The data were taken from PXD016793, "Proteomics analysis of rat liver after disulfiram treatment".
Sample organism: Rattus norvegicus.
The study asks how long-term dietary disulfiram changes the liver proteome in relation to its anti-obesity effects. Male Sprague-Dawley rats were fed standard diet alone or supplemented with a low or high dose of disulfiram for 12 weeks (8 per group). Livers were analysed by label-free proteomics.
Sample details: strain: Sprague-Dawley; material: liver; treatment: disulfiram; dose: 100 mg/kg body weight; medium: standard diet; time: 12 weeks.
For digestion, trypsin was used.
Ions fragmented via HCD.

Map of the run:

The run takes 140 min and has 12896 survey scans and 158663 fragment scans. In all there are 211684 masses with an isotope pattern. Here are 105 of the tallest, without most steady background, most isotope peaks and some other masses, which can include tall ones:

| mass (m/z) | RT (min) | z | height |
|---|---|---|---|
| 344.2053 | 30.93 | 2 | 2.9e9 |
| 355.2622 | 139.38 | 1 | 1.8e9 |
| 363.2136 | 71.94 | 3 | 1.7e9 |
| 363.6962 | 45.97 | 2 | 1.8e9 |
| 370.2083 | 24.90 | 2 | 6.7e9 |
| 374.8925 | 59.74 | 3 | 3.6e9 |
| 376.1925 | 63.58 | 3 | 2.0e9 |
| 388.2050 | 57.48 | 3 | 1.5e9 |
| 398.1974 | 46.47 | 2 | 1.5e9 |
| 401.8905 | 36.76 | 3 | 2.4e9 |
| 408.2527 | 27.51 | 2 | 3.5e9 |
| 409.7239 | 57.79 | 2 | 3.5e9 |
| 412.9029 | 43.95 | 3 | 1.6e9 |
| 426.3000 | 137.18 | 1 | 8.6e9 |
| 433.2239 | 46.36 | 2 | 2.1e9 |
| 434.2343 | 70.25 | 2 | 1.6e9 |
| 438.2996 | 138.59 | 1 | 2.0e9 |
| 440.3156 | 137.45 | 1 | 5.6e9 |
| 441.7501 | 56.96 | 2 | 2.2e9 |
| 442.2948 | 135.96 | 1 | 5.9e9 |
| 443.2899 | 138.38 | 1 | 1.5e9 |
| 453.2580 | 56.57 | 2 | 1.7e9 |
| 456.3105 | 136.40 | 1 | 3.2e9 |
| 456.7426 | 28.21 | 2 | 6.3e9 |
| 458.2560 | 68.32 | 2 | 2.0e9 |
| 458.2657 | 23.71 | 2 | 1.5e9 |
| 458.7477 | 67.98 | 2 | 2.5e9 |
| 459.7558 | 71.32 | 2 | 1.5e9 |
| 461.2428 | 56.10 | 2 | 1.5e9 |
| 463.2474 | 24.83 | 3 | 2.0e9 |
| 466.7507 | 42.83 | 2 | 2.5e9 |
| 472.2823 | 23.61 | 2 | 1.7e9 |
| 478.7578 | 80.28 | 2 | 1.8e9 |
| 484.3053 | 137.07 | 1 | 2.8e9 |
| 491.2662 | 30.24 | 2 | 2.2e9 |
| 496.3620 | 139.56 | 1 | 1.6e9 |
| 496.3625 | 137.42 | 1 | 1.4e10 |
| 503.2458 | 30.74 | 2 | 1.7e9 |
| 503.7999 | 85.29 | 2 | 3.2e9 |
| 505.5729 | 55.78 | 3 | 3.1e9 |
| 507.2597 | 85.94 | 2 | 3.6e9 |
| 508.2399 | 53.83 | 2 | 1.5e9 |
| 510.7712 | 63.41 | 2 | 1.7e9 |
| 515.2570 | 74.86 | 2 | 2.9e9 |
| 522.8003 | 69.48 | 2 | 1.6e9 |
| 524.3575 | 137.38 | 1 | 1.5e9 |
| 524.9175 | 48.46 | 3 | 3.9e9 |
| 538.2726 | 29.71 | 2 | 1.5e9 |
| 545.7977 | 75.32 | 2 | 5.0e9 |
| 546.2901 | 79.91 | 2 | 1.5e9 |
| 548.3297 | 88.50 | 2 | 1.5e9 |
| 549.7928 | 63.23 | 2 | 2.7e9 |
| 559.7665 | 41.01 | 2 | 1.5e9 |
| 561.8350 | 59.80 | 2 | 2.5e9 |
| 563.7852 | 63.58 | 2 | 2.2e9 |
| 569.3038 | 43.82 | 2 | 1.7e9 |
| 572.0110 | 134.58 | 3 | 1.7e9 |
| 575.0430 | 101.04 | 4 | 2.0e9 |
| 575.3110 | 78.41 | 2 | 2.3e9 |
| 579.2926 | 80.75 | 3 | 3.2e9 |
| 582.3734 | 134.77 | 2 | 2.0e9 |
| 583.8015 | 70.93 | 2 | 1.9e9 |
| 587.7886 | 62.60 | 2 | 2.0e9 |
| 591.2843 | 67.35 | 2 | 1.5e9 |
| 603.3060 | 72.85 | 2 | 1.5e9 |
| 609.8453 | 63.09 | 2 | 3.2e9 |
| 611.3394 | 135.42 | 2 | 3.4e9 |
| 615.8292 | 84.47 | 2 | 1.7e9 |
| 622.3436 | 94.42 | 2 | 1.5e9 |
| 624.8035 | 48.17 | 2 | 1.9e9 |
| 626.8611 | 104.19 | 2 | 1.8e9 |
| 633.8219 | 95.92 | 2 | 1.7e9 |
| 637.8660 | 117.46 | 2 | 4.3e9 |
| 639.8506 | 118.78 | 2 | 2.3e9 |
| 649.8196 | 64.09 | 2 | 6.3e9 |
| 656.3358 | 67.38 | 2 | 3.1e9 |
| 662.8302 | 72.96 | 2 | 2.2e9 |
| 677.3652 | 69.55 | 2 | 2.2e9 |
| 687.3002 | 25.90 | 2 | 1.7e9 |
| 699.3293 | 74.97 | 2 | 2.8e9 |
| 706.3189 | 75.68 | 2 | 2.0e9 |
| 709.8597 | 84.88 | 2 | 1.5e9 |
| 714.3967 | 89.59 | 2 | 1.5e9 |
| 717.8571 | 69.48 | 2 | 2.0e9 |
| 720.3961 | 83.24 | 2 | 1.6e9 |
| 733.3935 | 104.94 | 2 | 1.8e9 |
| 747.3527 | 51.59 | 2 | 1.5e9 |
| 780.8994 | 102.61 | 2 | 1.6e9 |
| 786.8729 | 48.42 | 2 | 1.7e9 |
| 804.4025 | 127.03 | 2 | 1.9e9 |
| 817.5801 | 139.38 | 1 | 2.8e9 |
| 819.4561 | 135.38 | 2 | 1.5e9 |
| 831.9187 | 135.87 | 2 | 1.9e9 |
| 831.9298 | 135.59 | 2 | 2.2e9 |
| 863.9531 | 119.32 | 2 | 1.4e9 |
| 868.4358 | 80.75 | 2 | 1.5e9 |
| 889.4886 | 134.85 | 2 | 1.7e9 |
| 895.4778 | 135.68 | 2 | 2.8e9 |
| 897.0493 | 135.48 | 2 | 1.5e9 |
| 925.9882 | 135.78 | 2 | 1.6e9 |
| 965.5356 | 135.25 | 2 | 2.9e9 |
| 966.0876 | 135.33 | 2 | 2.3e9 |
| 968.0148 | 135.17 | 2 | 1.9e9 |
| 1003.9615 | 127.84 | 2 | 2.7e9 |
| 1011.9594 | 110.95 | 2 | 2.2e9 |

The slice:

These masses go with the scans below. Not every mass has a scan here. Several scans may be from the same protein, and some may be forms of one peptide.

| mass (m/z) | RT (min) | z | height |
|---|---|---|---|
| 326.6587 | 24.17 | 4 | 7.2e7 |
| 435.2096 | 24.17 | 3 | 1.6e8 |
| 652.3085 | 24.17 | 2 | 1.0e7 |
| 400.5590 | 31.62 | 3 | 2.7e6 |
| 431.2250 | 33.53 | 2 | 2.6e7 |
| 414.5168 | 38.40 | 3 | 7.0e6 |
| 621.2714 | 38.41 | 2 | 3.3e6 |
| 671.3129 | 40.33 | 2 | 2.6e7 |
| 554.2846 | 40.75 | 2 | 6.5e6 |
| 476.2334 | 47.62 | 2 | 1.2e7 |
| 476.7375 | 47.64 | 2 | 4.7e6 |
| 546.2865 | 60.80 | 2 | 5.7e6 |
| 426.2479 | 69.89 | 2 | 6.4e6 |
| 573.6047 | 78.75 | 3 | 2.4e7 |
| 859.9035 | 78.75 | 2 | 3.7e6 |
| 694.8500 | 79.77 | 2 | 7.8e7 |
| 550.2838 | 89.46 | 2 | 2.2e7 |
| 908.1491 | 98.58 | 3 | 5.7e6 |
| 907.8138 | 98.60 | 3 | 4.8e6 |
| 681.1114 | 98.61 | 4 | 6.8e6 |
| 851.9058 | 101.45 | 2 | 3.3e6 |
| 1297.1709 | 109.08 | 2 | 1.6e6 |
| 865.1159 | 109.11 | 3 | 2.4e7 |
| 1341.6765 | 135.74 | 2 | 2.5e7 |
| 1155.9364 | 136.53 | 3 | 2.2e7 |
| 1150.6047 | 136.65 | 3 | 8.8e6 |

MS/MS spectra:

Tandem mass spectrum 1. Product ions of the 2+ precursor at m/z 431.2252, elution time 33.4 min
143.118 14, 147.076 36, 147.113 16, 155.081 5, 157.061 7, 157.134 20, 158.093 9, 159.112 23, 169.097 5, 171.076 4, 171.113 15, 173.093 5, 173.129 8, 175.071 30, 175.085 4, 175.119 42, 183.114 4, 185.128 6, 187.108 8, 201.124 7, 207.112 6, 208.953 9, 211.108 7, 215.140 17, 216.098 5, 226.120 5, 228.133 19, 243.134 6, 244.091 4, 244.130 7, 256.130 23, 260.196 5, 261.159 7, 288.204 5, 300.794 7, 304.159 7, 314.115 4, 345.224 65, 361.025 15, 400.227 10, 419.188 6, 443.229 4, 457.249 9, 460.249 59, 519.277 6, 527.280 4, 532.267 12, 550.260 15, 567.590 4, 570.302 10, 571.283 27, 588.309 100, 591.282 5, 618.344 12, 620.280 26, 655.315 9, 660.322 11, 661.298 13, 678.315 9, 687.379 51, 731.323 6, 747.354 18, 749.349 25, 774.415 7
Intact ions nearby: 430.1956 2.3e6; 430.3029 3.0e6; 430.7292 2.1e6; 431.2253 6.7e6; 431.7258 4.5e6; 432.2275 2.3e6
Call: SSVQDGLR (high)
From: Aminomethyltransferase (Amt, Q5XI85)
Assigned peaks: 143.118 (int GL-28), 147.076 (a2), 157.061 (b2-18), 158.093 (y1-17), 159.112 (int SV-28), 169.097 (int SV-18), 171.113 (int GL), 175.071 (b2), 175.119 (y1), 187.108 (int SV), 216.098 (int QD-28), 228.133 (int VQ), 244.091 (int QD), 256.130 (b3-18), 288.204 (y2), 345.224 (y3), 443.229 (y4-17), 460.249 (y4), 570.302 (y5-18), 571.283 (y5-17), 588.309 (y5), 687.379 (y6), 774.415 (y7)

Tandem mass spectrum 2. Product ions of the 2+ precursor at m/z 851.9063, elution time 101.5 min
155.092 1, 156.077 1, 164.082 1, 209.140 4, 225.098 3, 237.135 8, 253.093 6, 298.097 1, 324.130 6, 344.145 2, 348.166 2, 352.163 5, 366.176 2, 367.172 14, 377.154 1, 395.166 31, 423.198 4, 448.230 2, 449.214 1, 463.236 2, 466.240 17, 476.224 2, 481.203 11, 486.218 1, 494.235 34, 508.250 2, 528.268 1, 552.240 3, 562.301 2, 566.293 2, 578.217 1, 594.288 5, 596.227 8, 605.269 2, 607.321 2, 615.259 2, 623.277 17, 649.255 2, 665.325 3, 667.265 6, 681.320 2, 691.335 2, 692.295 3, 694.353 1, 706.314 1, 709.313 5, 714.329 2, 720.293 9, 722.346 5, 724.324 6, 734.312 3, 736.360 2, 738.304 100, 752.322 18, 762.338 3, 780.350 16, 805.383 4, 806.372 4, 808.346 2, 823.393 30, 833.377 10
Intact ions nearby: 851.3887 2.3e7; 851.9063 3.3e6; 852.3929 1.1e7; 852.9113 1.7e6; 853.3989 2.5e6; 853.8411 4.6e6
Call: HC[Carbamidomethyl]SLFDVSHMLQTK (low)
From: Aminomethyltransferase (Amt, Q5XI85), if the peptide is right
Assigned peaks: 298.097 (b2), 594.288 (y10-18^2+), 694.353 (y12-18^2+)

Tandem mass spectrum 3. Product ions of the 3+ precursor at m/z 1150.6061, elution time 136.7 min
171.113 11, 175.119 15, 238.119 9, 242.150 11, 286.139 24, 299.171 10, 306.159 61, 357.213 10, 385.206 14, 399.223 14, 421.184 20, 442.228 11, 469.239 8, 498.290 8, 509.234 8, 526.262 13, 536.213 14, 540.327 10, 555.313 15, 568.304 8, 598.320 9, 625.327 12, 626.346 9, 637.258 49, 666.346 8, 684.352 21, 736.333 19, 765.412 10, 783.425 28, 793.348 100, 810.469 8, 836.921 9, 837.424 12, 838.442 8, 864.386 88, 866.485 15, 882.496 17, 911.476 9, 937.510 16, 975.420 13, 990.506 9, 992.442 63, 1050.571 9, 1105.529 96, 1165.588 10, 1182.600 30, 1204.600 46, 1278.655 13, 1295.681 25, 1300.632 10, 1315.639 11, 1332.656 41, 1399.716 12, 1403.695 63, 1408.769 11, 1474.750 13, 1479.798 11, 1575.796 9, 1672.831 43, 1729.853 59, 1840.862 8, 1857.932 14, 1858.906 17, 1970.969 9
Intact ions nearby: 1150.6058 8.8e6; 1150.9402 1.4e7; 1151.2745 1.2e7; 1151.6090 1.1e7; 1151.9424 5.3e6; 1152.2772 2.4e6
Call: GLDVGLEVVDNALLALQGPTAAQVLQAGVTDDMR (high)
From: Aminomethyltransferase (Amt, Q5XI85)
Assigned peaks: 171.113 (b2), 175.119 (y1), 242.150 (int LQ), 286.139 (b3), 299.171 (int NAL), 306.159 (y2), 357.213 (a4), 385.206 (b4), 399.223 (int VGLE), 421.184 (y3), 442.228 (b5), 469.239 (int PTAAQ), 536.213 (y4), 555.313 (b6), 637.258 (y5), 666.346 (b7-18), 684.352 (b7), 736.333 (y6), 765.412 (b8-18), 783.425 (b8), 793.348 (y7), 836.921 (y16^2+), 837.424 (y16^2+ isotope), 864.386 (y8), 882.496 (b9), 975.420 (y9-17), 992.442 (y9), 1105.529 (y10), 1182.600 (b12), 1204.600 (y11), 1278.655 (b13-17), 1295.681 (b13), 1315.639 (y12-17), 1332.656 (y12), 1403.695 (y13), 1408.769 (b14), 1479.798 (b15), 1575.796 (y15), 1672.831 (y16), 1729.853 (y17), 1857.932 (y18)

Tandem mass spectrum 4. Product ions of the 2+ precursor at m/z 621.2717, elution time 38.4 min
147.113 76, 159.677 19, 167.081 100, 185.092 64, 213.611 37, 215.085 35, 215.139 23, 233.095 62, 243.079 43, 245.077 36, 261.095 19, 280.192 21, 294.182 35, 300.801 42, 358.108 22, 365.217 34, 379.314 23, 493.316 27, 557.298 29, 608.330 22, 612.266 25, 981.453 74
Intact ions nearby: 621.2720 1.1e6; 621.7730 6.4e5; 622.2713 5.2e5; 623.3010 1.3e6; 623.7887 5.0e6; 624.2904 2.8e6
Call: EMDEEDKAFK (high)
From: Coiled-coil domain-containing protein 72 (ENSRNOG00000069138, A0A8I5ZV41)
Assigned peaks: 147.113 (y1), 233.095 (a2), 243.079 (b2-18), 245.077 (int DE), 261.095 (b2), 294.182 (y2), 358.108 (b3-18), 365.217 (y3), 493.316 (y4), 608.330 (y5), 612.266 (precursor-18^2+), 981.453 (y8)

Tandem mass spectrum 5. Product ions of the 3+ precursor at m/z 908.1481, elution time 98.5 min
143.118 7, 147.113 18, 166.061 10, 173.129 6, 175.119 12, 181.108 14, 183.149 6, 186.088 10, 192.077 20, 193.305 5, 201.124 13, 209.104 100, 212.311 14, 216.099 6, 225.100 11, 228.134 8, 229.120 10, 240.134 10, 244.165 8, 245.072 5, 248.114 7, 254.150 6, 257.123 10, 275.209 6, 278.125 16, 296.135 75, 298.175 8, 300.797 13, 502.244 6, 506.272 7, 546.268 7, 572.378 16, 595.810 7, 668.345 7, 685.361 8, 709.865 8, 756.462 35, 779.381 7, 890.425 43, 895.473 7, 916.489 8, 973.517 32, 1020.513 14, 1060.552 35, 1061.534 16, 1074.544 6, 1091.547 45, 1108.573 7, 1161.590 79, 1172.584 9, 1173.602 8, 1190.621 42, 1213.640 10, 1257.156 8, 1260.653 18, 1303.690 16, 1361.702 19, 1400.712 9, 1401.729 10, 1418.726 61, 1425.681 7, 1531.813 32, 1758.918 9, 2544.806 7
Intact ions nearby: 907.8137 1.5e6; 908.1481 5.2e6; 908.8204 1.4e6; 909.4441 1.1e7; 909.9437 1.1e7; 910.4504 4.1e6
Call: AHSPILNTEGAVIGTVTSGC[Carbamidomethyl]PSPSLKK isolated at M+1 (high)
From: Aminomethyltransferase (Amt, Q5XI85)
Assigned peaks: 147.113 (y1), 173.129 (int TV-28), 181.108 (a2), 201.124 (int TV), 209.104 (b2), 216.099 (int NT), 225.100 (int HS), 228.134 (int LN), 275.209 (y2), 278.125 (b3-18), 296.135 (b3), 298.175 (int SPI), 502.244 (b10-17^2+), 506.272 (b5), 546.268 (b11^2+), 572.378 (y5), 595.810 (b12^2+), 709.865 (y14^2+), 756.462 (y7), 916.489 (y8), 973.517 (y9), 1020.513 (b10), 1060.552 (y10), 1091.547 (b11), 1108.573 (y22^2+), 1161.590 (y11), 1172.584 (b12-18), 1173.602 (b12-17), 1190.621 (b12), 1213.640 (y24^2+), 1257.156 (y25^2+), 1260.653 (y12), 1303.690 (b13), 1361.702 (y13), 1400.712 (y14-18), 1401.729 (y14-17), 1418.726 (y14), 1531.813 (y15), 1758.918 (y18)

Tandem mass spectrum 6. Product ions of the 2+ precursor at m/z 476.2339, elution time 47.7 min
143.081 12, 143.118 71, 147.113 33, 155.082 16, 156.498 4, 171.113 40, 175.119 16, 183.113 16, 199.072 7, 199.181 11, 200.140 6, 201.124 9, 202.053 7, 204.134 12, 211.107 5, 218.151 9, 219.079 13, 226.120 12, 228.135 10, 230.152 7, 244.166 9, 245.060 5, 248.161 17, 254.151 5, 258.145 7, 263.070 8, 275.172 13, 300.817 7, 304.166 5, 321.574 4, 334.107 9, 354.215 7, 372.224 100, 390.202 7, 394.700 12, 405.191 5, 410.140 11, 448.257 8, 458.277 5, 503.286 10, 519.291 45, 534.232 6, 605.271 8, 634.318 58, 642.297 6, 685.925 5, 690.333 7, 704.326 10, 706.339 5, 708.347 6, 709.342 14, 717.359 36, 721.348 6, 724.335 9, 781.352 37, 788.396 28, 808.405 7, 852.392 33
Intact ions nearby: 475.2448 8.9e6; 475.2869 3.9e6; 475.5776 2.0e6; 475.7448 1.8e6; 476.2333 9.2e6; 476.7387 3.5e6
Call: VAM[Oxidation]DFPGAK (high)
From: Aminomethyltransferase (Amt, Q5XI85)
Assigned peaks: 143.118 (a2), 147.113 (y1), 155.082 (int PG), 171.113 (b2), 200.140 (y2-18), 201.124 (y2-17), 218.151 (y2), 219.079 (int AM[Oxidation]), 226.120 (int PGA), 254.151 (b3-64), 258.145 (y3-17), 263.070 (int M[Oxidation]D), 275.172 (y3), 334.107 (int AM[Oxidation]D), 354.215 (y4-18), 372.224 (y4), 410.140 (int M[Oxidation]DF), 519.291 (y5), 634.318 (y6), 717.359 (y7-64), 781.352 (y7), 788.396 (y8-64), 852.392 (y8)

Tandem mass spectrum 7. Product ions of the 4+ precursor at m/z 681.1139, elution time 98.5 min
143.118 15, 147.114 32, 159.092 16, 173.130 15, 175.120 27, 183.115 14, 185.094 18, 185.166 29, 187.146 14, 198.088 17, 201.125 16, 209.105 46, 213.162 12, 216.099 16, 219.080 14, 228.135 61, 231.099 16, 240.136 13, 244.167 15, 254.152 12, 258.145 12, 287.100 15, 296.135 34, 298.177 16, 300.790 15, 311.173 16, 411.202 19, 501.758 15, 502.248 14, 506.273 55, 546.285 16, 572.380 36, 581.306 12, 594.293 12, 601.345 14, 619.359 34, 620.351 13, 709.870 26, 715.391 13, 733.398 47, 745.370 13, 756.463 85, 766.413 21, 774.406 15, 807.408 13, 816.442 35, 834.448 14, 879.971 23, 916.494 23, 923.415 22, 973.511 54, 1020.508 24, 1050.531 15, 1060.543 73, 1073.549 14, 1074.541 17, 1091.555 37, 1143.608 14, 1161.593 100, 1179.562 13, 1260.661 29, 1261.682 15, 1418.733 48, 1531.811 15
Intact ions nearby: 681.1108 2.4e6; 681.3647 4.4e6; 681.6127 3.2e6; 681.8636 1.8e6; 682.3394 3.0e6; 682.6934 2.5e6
Call: AHSPILNTEGAVIGTVTSGC[Carbamidomethyl]PSPSLKK (high)
From: Aminomethyltransferase (Amt, Q5XI85)
Assigned peaks: 147.114 (y1), 173.130 (int TV-28), 183.115 (int TV-18), 185.094 (int SP), 185.166 (int VI-28), 198.088 (int NT-18), 201.125 (int TV), 209.105 (b2), 213.162 (int VI), 216.099 (int NT), 228.135 (int LN), 231.099 (int TE), 240.136 (int GTV-18), 258.145 (int GTV), 296.135 (b3), 298.177 (int SPI), 501.758 (b10-18^2+), 502.248 (b10-17^2+), 506.273 (b5), 546.285 (b11^2+), 572.380 (y5), 581.306 (y11^2+), 601.345 (b6-18), 619.359 (b6), 709.870 (y14^2+), 715.391 (b7-18), 733.398 (b7), 756.463 (y7), 766.413 (y15^2+), 816.442 (b8-18), 834.448 (b8), 879.971 (y18^2+), 916.494 (y8), 973.511 (y9), 1020.508 (b10), 1060.543 (y10), 1073.549 (b11-18), 1074.541 (b11-17), 1091.555 (b11), 1161.593 (y11), 1260.661 (y12), 1418.733 (y14), 1531.811 (y15)

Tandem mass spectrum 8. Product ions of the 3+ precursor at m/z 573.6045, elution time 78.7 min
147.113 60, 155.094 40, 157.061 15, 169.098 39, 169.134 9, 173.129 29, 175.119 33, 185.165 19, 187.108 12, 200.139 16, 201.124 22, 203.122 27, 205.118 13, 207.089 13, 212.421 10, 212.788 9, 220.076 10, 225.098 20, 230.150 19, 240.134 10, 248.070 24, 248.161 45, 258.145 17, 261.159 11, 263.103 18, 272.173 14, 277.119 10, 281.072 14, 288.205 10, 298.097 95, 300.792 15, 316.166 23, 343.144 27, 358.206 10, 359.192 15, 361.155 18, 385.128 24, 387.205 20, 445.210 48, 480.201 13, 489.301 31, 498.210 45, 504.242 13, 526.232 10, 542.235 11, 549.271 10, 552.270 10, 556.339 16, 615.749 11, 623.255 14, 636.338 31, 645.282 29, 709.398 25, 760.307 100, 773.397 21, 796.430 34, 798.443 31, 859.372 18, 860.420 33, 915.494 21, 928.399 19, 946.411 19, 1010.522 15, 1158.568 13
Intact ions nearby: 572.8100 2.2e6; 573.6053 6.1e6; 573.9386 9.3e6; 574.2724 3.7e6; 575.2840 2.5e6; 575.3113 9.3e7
Call: HC[Carbamidomethyl]SLFDVSHM[Oxidation]LQTK (high)
From: Aminomethyltransferase (Amt, Q5XI85)
Assigned peaks: 147.113 (y1), 169.098 (int VS-18), 173.129 (int SL-28), 187.108 (int VS), 201.124 (int SL), 207.089 (int SH-18), 220.076 (int C[Carbamidomethyl]S-28), 225.098 (int SH), 230.150 (y2-18), 248.070 (int C[Carbamidomethyl]S), 248.161 (y2), 261.159 (int LF), 263.103 (int FD), 298.097 (b2), 343.144 (int C[Carbamidomethyl]SL-18), 358.206 (y3-18), 359.192 (y3-17), 361.155 (int C[Carbamidomethyl]SL), 385.128 (b3), 387.205 (y6^2+), 480.201 (b4-18), 489.301 (y4), 498.210 (b4), 542.235 (b9^2+), 552.270 (precursor-64^3+), 615.749 (b10^2+), 636.338 (y5), 645.282 (b5), 709.398 (y6-64), 760.307 (b6), 773.397 (y6), 796.430 (y7-64), 859.372 (b7), 860.420 (y7), 928.399 (b8-18), 946.411 (b8), 1010.522 (y9-64)

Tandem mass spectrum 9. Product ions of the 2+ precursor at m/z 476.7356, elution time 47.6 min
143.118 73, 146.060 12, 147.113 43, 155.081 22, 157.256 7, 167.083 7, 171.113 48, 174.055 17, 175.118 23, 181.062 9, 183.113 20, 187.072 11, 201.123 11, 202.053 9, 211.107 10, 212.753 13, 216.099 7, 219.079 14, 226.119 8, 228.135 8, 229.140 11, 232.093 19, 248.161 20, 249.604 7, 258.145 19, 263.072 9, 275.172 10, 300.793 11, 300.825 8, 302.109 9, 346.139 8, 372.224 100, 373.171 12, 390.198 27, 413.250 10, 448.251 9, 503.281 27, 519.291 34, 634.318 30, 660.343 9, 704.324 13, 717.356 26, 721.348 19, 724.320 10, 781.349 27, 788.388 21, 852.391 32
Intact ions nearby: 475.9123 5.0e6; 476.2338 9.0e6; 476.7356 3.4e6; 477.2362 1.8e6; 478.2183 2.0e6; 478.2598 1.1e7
Call: VAM[Oxidation]DFPGAK isolated at M+1 (high)
From: Aminomethyltransferase (Amt, Q5XI85)
Assigned peaks: 143.118 (a2), 147.113 (y1), 155.081 (int PG), 171.113 (b2), 201.123 (y2-17), 219.079 (int AM[Oxidation]), 226.119 (int PGA), 258.145 (y3-17), 263.072 (int M[Oxidation]D), 275.172 (y3), 372.224 (y4), 519.291 (y5), 634.318 (y6), 717.356 (y7-64), 781.349 (y7), 788.388 (y8-64), 852.391 (y8)

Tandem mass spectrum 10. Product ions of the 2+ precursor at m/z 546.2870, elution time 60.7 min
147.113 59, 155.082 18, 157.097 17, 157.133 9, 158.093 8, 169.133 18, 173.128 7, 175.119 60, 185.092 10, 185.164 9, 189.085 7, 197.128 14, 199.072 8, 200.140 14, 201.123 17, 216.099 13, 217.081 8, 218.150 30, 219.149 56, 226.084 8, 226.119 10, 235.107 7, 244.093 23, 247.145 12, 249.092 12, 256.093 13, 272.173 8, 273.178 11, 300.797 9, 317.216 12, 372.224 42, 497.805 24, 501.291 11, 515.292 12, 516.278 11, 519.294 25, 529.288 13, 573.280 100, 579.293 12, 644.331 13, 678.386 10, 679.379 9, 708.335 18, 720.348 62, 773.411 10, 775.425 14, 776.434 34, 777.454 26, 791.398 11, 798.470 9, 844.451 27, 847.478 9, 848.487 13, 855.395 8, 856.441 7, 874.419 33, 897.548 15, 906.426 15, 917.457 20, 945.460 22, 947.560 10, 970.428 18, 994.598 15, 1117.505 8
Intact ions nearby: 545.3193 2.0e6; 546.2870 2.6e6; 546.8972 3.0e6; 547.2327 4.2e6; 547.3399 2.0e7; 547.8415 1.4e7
Against scan 6, this peptide measures about 140.11 Da heavier. Recurring here: scan 6's y1, y2, y4 and y5.
Call: RVAMDFPGAK (fairly high)
From: Aminomethyltransferase (Amt, Q5XI85)
Assigned peaks: 147.113 (y1), 200.140 (y2-18), 201.123 (y2-17), 218.150 (y2), 226.119 (int PGA), 372.224 (y4), 519.294 (y5), 573.280 (b5), 720.348 (b6), 874.419 (b8), 917.457 (y9-18), 945.460 (b9)

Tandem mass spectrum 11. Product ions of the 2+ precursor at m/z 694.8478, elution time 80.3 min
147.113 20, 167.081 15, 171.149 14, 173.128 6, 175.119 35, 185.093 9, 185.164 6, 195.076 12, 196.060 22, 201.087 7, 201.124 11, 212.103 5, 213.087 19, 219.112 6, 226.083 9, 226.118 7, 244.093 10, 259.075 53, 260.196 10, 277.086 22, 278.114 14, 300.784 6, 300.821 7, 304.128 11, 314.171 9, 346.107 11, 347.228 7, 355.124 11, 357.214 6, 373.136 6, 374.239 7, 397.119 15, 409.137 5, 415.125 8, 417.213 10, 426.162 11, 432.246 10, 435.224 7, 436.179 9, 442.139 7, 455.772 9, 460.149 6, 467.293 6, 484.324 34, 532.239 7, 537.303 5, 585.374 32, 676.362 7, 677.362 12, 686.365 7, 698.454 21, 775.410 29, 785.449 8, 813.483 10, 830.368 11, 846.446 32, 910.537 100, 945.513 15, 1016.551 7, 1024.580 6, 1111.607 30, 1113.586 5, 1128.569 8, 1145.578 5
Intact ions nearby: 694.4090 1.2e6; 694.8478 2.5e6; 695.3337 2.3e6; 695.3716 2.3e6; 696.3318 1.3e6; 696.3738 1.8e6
Call: ENEAVAPEFINR (fairly high)
From: Mitochondrial ribosomal protein L18 (Mrpl18, A0A8I6AV53)
Assigned peaks: 175.119 (y1), 226.083 (b2-18), 244.093 (b2), 355.124 (b3-18), 373.136 (b3), 426.162 (b4-18), 775.410 (y6), 846.446 (y7), 945.513 (y8), 1016.551 (y9), 1128.569 (y10-17)
Probably co-isolated: EM[Oxidation]SNPDITPVLR [z=2] - 277.086 (b2), 484.324 (y4), 585.374 (y5), 698.454 (y6), 813.483 (y7), 910.537 (y8), 1024.580 (y9), 1111.607 (y10)

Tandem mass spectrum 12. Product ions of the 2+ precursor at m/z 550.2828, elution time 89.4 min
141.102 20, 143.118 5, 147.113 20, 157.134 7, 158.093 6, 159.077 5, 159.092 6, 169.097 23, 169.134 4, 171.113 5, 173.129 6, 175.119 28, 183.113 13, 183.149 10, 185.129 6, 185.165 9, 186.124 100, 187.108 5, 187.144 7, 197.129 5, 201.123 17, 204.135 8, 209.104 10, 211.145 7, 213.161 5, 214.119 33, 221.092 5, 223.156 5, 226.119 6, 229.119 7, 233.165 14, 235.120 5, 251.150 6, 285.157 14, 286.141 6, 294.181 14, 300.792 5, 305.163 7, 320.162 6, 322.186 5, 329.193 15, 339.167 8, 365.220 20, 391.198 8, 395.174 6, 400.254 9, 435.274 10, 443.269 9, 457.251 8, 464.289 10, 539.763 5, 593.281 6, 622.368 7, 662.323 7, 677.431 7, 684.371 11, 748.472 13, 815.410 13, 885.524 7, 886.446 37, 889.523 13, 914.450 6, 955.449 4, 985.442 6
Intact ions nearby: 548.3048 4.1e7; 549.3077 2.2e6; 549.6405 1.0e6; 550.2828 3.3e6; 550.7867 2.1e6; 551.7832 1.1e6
Call: NVAMGYVAFK (high)
From: Aminomethyltransferase (Amt, Q5XI85)
Assigned peaks: 147.113 (y1), 186.124 (a2), 214.119 (b2), 285.157 (b3), 294.181 (y2), 320.162 (int GYV), 365.220 (y3), 391.198 (int GYVA), 464.289 (y4), 684.371 (y6), 815.410 (y7), 886.446 (y8)

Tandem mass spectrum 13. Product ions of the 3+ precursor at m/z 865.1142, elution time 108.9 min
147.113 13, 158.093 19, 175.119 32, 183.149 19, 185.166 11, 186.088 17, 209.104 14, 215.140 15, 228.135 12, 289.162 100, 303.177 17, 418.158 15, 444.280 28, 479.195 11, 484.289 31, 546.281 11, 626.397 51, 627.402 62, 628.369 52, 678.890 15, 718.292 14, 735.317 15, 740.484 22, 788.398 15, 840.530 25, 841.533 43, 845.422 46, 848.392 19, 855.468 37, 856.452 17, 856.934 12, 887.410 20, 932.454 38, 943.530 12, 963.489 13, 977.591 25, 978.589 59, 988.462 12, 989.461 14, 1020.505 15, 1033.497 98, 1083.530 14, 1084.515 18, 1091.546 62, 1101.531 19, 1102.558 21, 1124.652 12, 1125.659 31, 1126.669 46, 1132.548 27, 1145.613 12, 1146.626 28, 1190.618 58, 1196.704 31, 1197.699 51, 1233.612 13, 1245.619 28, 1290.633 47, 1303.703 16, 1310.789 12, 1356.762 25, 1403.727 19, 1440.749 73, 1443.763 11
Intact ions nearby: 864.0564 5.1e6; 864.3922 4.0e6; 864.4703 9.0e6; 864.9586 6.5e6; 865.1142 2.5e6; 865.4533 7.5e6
Against scan 7, this peptide measures about 128.11 Da lighter. Shared peaks include that scan's b2, b10, b11, b11^2+ and y1. Moved by the same mass: scan 7's y5 to 444.280 (y4 here), y7 to 628.369 (y6 here), y8 to 788.398 (y7 here), y9 to 845.422 (y8 here), y10 to 932.454 (y9 here).
Call: AHSPILNTEGAVIGTVTSGC[Carbamidomethyl]PSPSLK (high)
From: Aminomethyltransferase (Amt, Q5XI85)
Assigned peaks: 147.113 (y1), 209.104 (b2), 228.135 (int GAV), 444.280 (y4), 546.281 (b11^2+), 628.369 (y6), 788.398 (y7), 845.422 (y8), 932.454 (y9), 963.489 (b9), 1020.505 (b10), 1033.497 (y10), 1091.546 (b11), 1190.618 (b12), 1233.612 (y12), 1290.633 (y13), 1303.703 (b13), 1403.727 (y14), 1443.763 (b15-18)

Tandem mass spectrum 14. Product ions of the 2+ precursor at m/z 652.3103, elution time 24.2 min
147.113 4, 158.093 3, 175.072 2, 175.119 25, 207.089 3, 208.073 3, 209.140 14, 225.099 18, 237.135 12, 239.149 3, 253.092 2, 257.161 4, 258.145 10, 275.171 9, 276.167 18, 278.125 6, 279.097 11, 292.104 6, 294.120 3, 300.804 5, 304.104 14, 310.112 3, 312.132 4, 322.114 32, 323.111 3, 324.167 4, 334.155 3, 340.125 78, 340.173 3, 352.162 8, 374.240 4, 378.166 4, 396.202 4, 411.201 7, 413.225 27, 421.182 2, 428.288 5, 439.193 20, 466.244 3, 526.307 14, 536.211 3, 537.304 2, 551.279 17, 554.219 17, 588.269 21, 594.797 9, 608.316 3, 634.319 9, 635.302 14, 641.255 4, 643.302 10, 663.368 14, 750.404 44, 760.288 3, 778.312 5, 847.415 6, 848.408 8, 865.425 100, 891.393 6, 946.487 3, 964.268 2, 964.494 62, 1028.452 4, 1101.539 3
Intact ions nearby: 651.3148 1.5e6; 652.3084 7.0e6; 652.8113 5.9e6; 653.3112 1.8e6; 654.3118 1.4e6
Call: DSHVDSHLHTR (high)
From: Aminomethyltransferase (Amt, Q5XI85)
Assigned peaks: 158.093 (y1-17), 175.072 (a2), 175.119 (y1), 207.089 (int SH-18), 209.140 (int HV-28), 225.099 (int SH), 237.135 (int HV), 276.167 (y2), 312.132 (a3), 322.114 (b3-18), 324.167 (int SHV), 340.125 (b3), 352.162 (int HVD), 396.202 (y3-17), 411.201 (a4), 413.225 (y3), 421.182 (b4-18), 439.193 (b4), 526.307 (y4), 536.211 (b5-18), 551.279 (y9^2+), 554.219 (b5), 594.797 (y10^2+), 641.255 (b6), 643.302 (precursor-18^2+), 663.368 (y5), 750.404 (y6), 778.312 (b7), 847.415 (y7-18), 848.408 (y7-17), 865.425 (y7), 891.393 (b8), 946.487 (y8-18), 964.494 (y8), 1028.452 (b9)

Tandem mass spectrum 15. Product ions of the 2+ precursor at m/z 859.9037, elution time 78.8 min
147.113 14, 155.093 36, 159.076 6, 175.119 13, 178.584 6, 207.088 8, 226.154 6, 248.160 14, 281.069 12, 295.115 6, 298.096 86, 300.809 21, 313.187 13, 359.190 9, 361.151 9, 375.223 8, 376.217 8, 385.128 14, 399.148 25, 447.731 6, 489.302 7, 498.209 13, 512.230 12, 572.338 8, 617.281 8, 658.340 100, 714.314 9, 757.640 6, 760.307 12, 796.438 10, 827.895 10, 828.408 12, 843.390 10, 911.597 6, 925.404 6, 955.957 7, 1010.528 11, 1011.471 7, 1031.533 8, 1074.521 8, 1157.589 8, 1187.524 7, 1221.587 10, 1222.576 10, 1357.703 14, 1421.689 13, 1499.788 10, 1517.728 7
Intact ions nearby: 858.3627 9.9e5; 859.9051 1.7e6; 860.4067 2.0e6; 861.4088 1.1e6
The same neutral mass as scan 8, at another charge and at about the same time. The peaks in common include scan 8's b2, b3, b4, b6, y1, y2 and y4.
Call: HC[Carbamidomethyl]SLFDVSHM[Oxidation]LQTK (high)
From: Aminomethyltransferase (Amt, Q5XI85)
Assigned peaks: 147.113 (y1), 248.160 (y2), 298.096 (b2), 359.190 (y3-17), 361.151 (int C[Carbamidomethyl]SL), 376.217 (y3), 385.128 (b3), 489.302 (y4), 498.209 (b4), 572.338 (y5-64), 760.307 (b6), 843.390 (y7-17), 1010.528 (y9-64), 1074.521 (y9), 1157.589 (y10-64), 1221.587 (y10), 1357.703 (y12-64), 1421.689 (y12), 1517.728 (y13-64)

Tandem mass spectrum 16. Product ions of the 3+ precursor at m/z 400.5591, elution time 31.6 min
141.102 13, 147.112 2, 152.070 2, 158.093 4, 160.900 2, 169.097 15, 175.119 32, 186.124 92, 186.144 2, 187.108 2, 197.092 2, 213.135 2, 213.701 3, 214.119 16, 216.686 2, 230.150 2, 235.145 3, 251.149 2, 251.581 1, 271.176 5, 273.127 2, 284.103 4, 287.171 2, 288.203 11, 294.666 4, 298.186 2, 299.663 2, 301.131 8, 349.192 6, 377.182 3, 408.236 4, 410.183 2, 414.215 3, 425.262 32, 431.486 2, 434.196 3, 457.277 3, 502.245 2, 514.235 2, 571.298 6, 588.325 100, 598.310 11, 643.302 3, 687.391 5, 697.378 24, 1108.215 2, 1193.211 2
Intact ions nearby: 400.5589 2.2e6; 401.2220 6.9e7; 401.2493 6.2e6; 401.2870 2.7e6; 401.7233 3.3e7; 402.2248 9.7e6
Call: unassigned

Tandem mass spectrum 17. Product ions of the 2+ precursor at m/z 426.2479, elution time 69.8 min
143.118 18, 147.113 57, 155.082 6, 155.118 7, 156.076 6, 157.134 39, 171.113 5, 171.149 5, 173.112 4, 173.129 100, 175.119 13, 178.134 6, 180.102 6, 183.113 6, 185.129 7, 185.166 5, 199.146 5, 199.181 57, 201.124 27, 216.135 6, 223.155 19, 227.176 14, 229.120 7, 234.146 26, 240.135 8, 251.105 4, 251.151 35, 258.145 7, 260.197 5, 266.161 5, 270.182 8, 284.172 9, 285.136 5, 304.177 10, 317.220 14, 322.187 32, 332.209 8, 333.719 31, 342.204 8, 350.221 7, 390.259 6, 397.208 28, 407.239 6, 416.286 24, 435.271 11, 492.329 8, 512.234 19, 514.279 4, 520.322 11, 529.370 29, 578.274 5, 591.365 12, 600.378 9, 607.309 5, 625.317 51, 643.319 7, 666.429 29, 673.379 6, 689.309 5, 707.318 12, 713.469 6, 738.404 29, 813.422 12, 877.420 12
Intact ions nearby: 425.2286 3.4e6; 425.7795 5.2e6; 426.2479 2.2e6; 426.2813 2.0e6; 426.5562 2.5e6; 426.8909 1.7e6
Call: ILDLYSK (high)
From: Adhesion G protein-coupled receptor F3 (Adgrf3, A0A096MKI0)
Assigned peaks: 147.113 (y1), 199.181 (a2), 216.135 (y2-18), 227.176 (b2), 234.146 (y2), 342.204 (b3), 397.208 (y3), 607.309 (y5-18), 625.317 (y5), 738.404 (y6)
Probably co-isolated: ALHLVGLK [z=2] - 185.129 (b2), 260.197 (y2), 317.220 (y3), 322.187 (b3), 416.286 (y4), 435.271 (b4), 529.370 (y5), 591.365 (b6), 666.429 (y6)

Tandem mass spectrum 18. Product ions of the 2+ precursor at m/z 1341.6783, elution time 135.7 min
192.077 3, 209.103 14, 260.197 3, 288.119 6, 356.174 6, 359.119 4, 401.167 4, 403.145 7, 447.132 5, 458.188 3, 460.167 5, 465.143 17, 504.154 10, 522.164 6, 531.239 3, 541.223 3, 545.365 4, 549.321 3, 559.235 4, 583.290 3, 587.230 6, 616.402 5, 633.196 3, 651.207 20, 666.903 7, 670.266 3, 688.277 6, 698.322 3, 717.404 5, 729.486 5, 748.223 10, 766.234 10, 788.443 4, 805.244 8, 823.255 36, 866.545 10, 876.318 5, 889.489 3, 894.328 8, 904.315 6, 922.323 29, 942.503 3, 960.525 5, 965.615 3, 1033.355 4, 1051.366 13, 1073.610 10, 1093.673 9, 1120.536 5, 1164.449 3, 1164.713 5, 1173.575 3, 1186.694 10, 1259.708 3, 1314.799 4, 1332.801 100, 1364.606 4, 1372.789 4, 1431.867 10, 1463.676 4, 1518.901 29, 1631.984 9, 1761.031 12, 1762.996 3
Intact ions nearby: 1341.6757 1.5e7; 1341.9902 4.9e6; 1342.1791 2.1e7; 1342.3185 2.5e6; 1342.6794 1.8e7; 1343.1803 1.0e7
Call: C[Pyro-carbamidomethyl]GYTGEDGVEISVPAAGAVHLATALLK (medium)
From: Aminomethyltransferase (Amt, Q5XI85), if the peptide is right
Assigned peaks: 260.197 (y2), 288.119 (int TGE), 359.119 (int GEDG), 401.167 (int EDGV), 403.145 (int TGED), 447.132 (b4-18), 465.143 (b4), 504.154 (b5-18), 522.164 (b5), 545.365 (y5), 616.402 (y6), 633.196 (b6-18), 651.207 (b6), 666.903 (y14^2+), 729.486 (y7), 748.223 (b7-18), 766.234 (b7), 805.244 (b8-18), 823.255 (b8), 866.545 (y8), 894.328 (a9), 904.315 (b9-18), 922.323 (b9), 965.615 (y9), 1033.355 (b10-18), 1051.366 (b10), 1093.673 (y11), 1164.449 (b11), 1164.713 (y12), 1314.799 (y14-18), 1332.801 (y14), 1431.867 (y15), 1518.901 (y16), 1631.984 (y17), 1761.031 (y18)

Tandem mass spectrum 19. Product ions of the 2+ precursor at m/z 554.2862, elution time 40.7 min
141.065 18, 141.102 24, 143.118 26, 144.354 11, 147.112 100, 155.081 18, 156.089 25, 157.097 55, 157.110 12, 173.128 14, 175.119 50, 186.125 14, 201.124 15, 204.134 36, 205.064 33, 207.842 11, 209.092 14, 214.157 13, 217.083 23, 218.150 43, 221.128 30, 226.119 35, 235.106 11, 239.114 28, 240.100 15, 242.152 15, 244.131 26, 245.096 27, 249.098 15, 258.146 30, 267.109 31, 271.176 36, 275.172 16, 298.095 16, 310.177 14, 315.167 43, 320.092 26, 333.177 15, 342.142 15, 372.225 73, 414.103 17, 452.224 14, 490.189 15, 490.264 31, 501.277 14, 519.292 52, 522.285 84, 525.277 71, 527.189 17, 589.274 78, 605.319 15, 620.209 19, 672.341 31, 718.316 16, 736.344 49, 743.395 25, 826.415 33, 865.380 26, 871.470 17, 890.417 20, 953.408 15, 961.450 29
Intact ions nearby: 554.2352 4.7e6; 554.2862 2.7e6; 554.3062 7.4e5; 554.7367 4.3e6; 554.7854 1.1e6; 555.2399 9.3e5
Relative to scan 10, this peptide measures about 16.00 Da heavier. The peaks in common include scan 10's y1, y2, y4 and y5. Shifted by that mass: scan 10's b5 to 589.274, b6 to 736.344, b8 to 890.417, b9 to 961.450.
Call: RVAM[Oxidation]DFPGAK (high)
From: Aminomethyltransferase (Amt, Q5XI85)
Assigned peaks: 147.112 (y1), 201.124 (y2-17), 218.150 (y2), 226.119 (int PGA), 258.146 (y3-17), 275.172 (y3), 372.225 (y4), 519.292 (y5), 522.285 (precursor-64^2+), 525.277 (b5-64), 589.274 (b5), 672.341 (b6-64), 736.344 (b6), 826.415 (b8-64), 890.417 (b8), 961.450 (b9)

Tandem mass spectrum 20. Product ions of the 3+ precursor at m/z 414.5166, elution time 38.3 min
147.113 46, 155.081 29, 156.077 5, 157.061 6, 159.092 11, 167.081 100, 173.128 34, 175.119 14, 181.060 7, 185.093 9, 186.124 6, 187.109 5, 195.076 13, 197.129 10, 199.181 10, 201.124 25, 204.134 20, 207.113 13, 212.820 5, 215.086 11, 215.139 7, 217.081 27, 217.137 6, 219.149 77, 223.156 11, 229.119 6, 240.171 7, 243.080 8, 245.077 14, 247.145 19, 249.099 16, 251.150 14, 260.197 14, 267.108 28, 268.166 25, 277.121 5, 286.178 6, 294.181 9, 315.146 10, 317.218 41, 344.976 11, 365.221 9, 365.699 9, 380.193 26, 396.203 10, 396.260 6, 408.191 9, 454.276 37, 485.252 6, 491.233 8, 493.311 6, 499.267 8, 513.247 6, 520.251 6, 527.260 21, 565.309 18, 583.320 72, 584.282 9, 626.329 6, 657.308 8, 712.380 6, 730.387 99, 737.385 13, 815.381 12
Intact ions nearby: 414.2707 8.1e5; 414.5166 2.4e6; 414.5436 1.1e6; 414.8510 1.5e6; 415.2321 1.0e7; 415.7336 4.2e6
The same neutral mass as scan 4, in a different charge state and at about the same time. Recurring here: scan 4's y1, y2, y3 and y4.
Call: EMDEEDKAFK (fairly high)
From: Coiled-coil domain-containing protein 72 (ENSRNOG00000069138, A0A8I5ZV41)
Assigned peaks: 147.113 (y1), 243.080 (b2-18), 294.181 (y2), 365.221 (y3), 491.233 (y8^2+), 493.311 (y4), 737.385 (y6)
Probably co-isolated: VFEHIGK [z=2] - 204.134 (y2), 247.145 (b2), 317.218 (y3), 454.276 (y4), 513.247 (b4), 583.320 (y5), 626.329 (b5), 730.387 (y6)

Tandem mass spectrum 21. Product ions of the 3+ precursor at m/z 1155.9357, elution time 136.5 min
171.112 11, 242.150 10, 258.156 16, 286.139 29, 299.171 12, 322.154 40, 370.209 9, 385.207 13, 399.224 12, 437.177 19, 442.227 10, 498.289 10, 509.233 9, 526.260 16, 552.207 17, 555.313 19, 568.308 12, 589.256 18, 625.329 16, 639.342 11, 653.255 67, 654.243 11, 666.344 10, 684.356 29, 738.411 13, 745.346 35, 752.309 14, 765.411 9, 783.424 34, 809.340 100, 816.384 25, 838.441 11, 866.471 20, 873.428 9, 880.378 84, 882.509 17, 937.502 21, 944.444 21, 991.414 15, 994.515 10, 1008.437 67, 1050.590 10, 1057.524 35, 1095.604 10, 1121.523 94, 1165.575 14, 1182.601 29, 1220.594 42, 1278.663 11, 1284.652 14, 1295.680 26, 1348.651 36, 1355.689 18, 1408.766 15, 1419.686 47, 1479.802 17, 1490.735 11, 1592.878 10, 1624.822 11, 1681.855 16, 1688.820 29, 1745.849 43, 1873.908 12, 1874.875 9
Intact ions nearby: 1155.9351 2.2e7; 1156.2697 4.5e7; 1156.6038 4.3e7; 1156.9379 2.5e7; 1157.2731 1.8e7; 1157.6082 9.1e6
Compared with scan 3, this peptide measures about 15.99 Da heavier. Recurring here: scan 3's b5, b6, b7, b8, b12, b13, b14 and b15. Shifted by that mass: scan 3's y2 to 322.154, y3 to 437.177, y4 to 552.207, y5 to 653.255, y7 to 809.340.
Call: GLDVGLEVVDNALLALQGPTAAQVLQAGVTDDM[Oxidation]R (high)
From: Aminomethyltransferase (Amt, Q5XI85)
Assigned peaks: 171.112 (b2), 242.150 (int LQ), 258.156 (y2-64), 286.139 (b3), 299.171 (int NAL), 322.154 (y2), 370.209 (int ALQG), 385.207 (b4), 399.224 (int VGLE), 437.177 (y3), 442.227 (b5), 552.207 (y4), 555.313 (b6), 568.308 (int PTAAQV), 589.256 (y5-64), 653.255 (y5), 666.344 (b7-18), 684.356 (b7), 745.346 (y7-64), 765.411 (b8-18), 783.424 (b8), 809.340 (y7), 816.384 (y8-64), 873.428 (y17^2+), 880.378 (y8), 944.444 (y9-64), 991.414 (y9-17), 1008.437 (y9), 1057.524 (y10-64), 1121.523 (y10), 1165.575 (b12-17), 1182.601 (b12), 1220.594 (y11), 1278.663 (b13-17), 1284.652 (y12-64), 1295.680 (b13), 1348.651 (y12), 1355.689 (y13-64), 1408.766 (b14), 1419.686 (y13), 1479.802 (b15), 1490.735 (y14), 1592.878 (b16), 1624.822 (y16-64), 1681.855 (y17-64), 1688.820 (y16), 1745.849 (y17), 1873.908 (y18)

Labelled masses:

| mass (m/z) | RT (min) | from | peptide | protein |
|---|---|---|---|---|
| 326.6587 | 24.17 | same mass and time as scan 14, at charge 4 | DSHVDSHLHTR | Amt |
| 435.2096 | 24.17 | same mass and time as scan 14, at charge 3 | DSHVDSHLHTR | Amt |
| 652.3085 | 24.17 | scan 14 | DSHVDSHLHTR | Amt |
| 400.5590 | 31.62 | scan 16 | unassigned | - |
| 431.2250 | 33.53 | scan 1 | SSVQDGLR | Amt |
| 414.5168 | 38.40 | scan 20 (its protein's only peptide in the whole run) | EMDEEDKAFK | Coiled-coil domain-containing protein 72 (A0A8I5ZV41) (rests on one peptide) |
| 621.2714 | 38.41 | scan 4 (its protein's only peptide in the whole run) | EMDEEDKAFK | Coiled-coil domain-containing protein 72 (A0A8I5ZV41) (rests on one peptide) |
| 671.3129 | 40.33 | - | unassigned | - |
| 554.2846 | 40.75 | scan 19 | RVAM[Oxidation]DFPGAK | Amt |
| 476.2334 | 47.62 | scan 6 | VAM[Oxidation]DFPGAK | Amt |
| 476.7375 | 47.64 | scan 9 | VAM[Oxidation]DFPGAK isolated at M+1 | Amt |
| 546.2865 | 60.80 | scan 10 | RVAMDFPGAK | Amt |
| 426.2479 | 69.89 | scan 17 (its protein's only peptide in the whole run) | ILDLYSK | Adgrf3 (rests on one peptide) |
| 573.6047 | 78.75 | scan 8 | HC[Carbamidomethyl]SLFDVSHM[Oxidation]LQTK | Amt |
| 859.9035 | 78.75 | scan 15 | HC[Carbamidomethyl]SLFDVSHM[Oxidation]LQTK | Amt |
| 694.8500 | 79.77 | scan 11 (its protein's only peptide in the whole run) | ENEAVAPEFINR | Mrpl18 (rests on one peptide) |
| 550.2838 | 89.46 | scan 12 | NVAMGYVAFK | Amt |
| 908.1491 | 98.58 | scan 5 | AHSPILNTEGAVIGTVTSGC[Carbamidomethyl]PSPSLKK isolated at M+1 | Amt |
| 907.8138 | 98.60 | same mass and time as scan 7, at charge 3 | AHSPILNTEGAVIGTVTSGC[Carbamidomethyl]PSPSLKK | Amt |
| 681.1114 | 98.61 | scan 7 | AHSPILNTEGAVIGTVTSGC[Carbamidomethyl]PSPSLKK | Amt |
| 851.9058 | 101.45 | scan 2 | HC[Carbamidomethyl]SLFDVSHMLQTK (only a guess) | Amt, if the peptide is right |
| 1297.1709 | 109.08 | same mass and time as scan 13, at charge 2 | AHSPILNTEGAVIGTVTSGC[Carbamidomethyl]PSPSLK | Amt |
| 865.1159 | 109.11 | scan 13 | AHSPILNTEGAVIGTVTSGC[Carbamidomethyl]PSPSLK | Amt |
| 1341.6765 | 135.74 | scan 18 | C[Pyro-carbamidomethyl]GYTGEDGVEISVPAAGAVHLATALLK (uncertain) | Amt, if the peptide is right |
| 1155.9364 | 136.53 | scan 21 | GLDVGLEVVDNALLALQGPTAAQVLQAGVTDDM[Oxidation]R | Amt |
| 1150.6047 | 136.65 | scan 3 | GLDVGLEVVDNALLALQGPTAAQVLQAGVTDDMR | Amt |

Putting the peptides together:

- Scans 1, 3, 5, 6, 7, 8, 9, 10, 12, 13, 14, 15, 19 and 21: 9 peptides of Aminomethyltransferase (Amt, Q5XI85). These scans cover residues 27-34, 63-73, 75-88, 167-200, 297-306 and 332-368 of its 403 residues. Scans 2 and 18 may belong here too.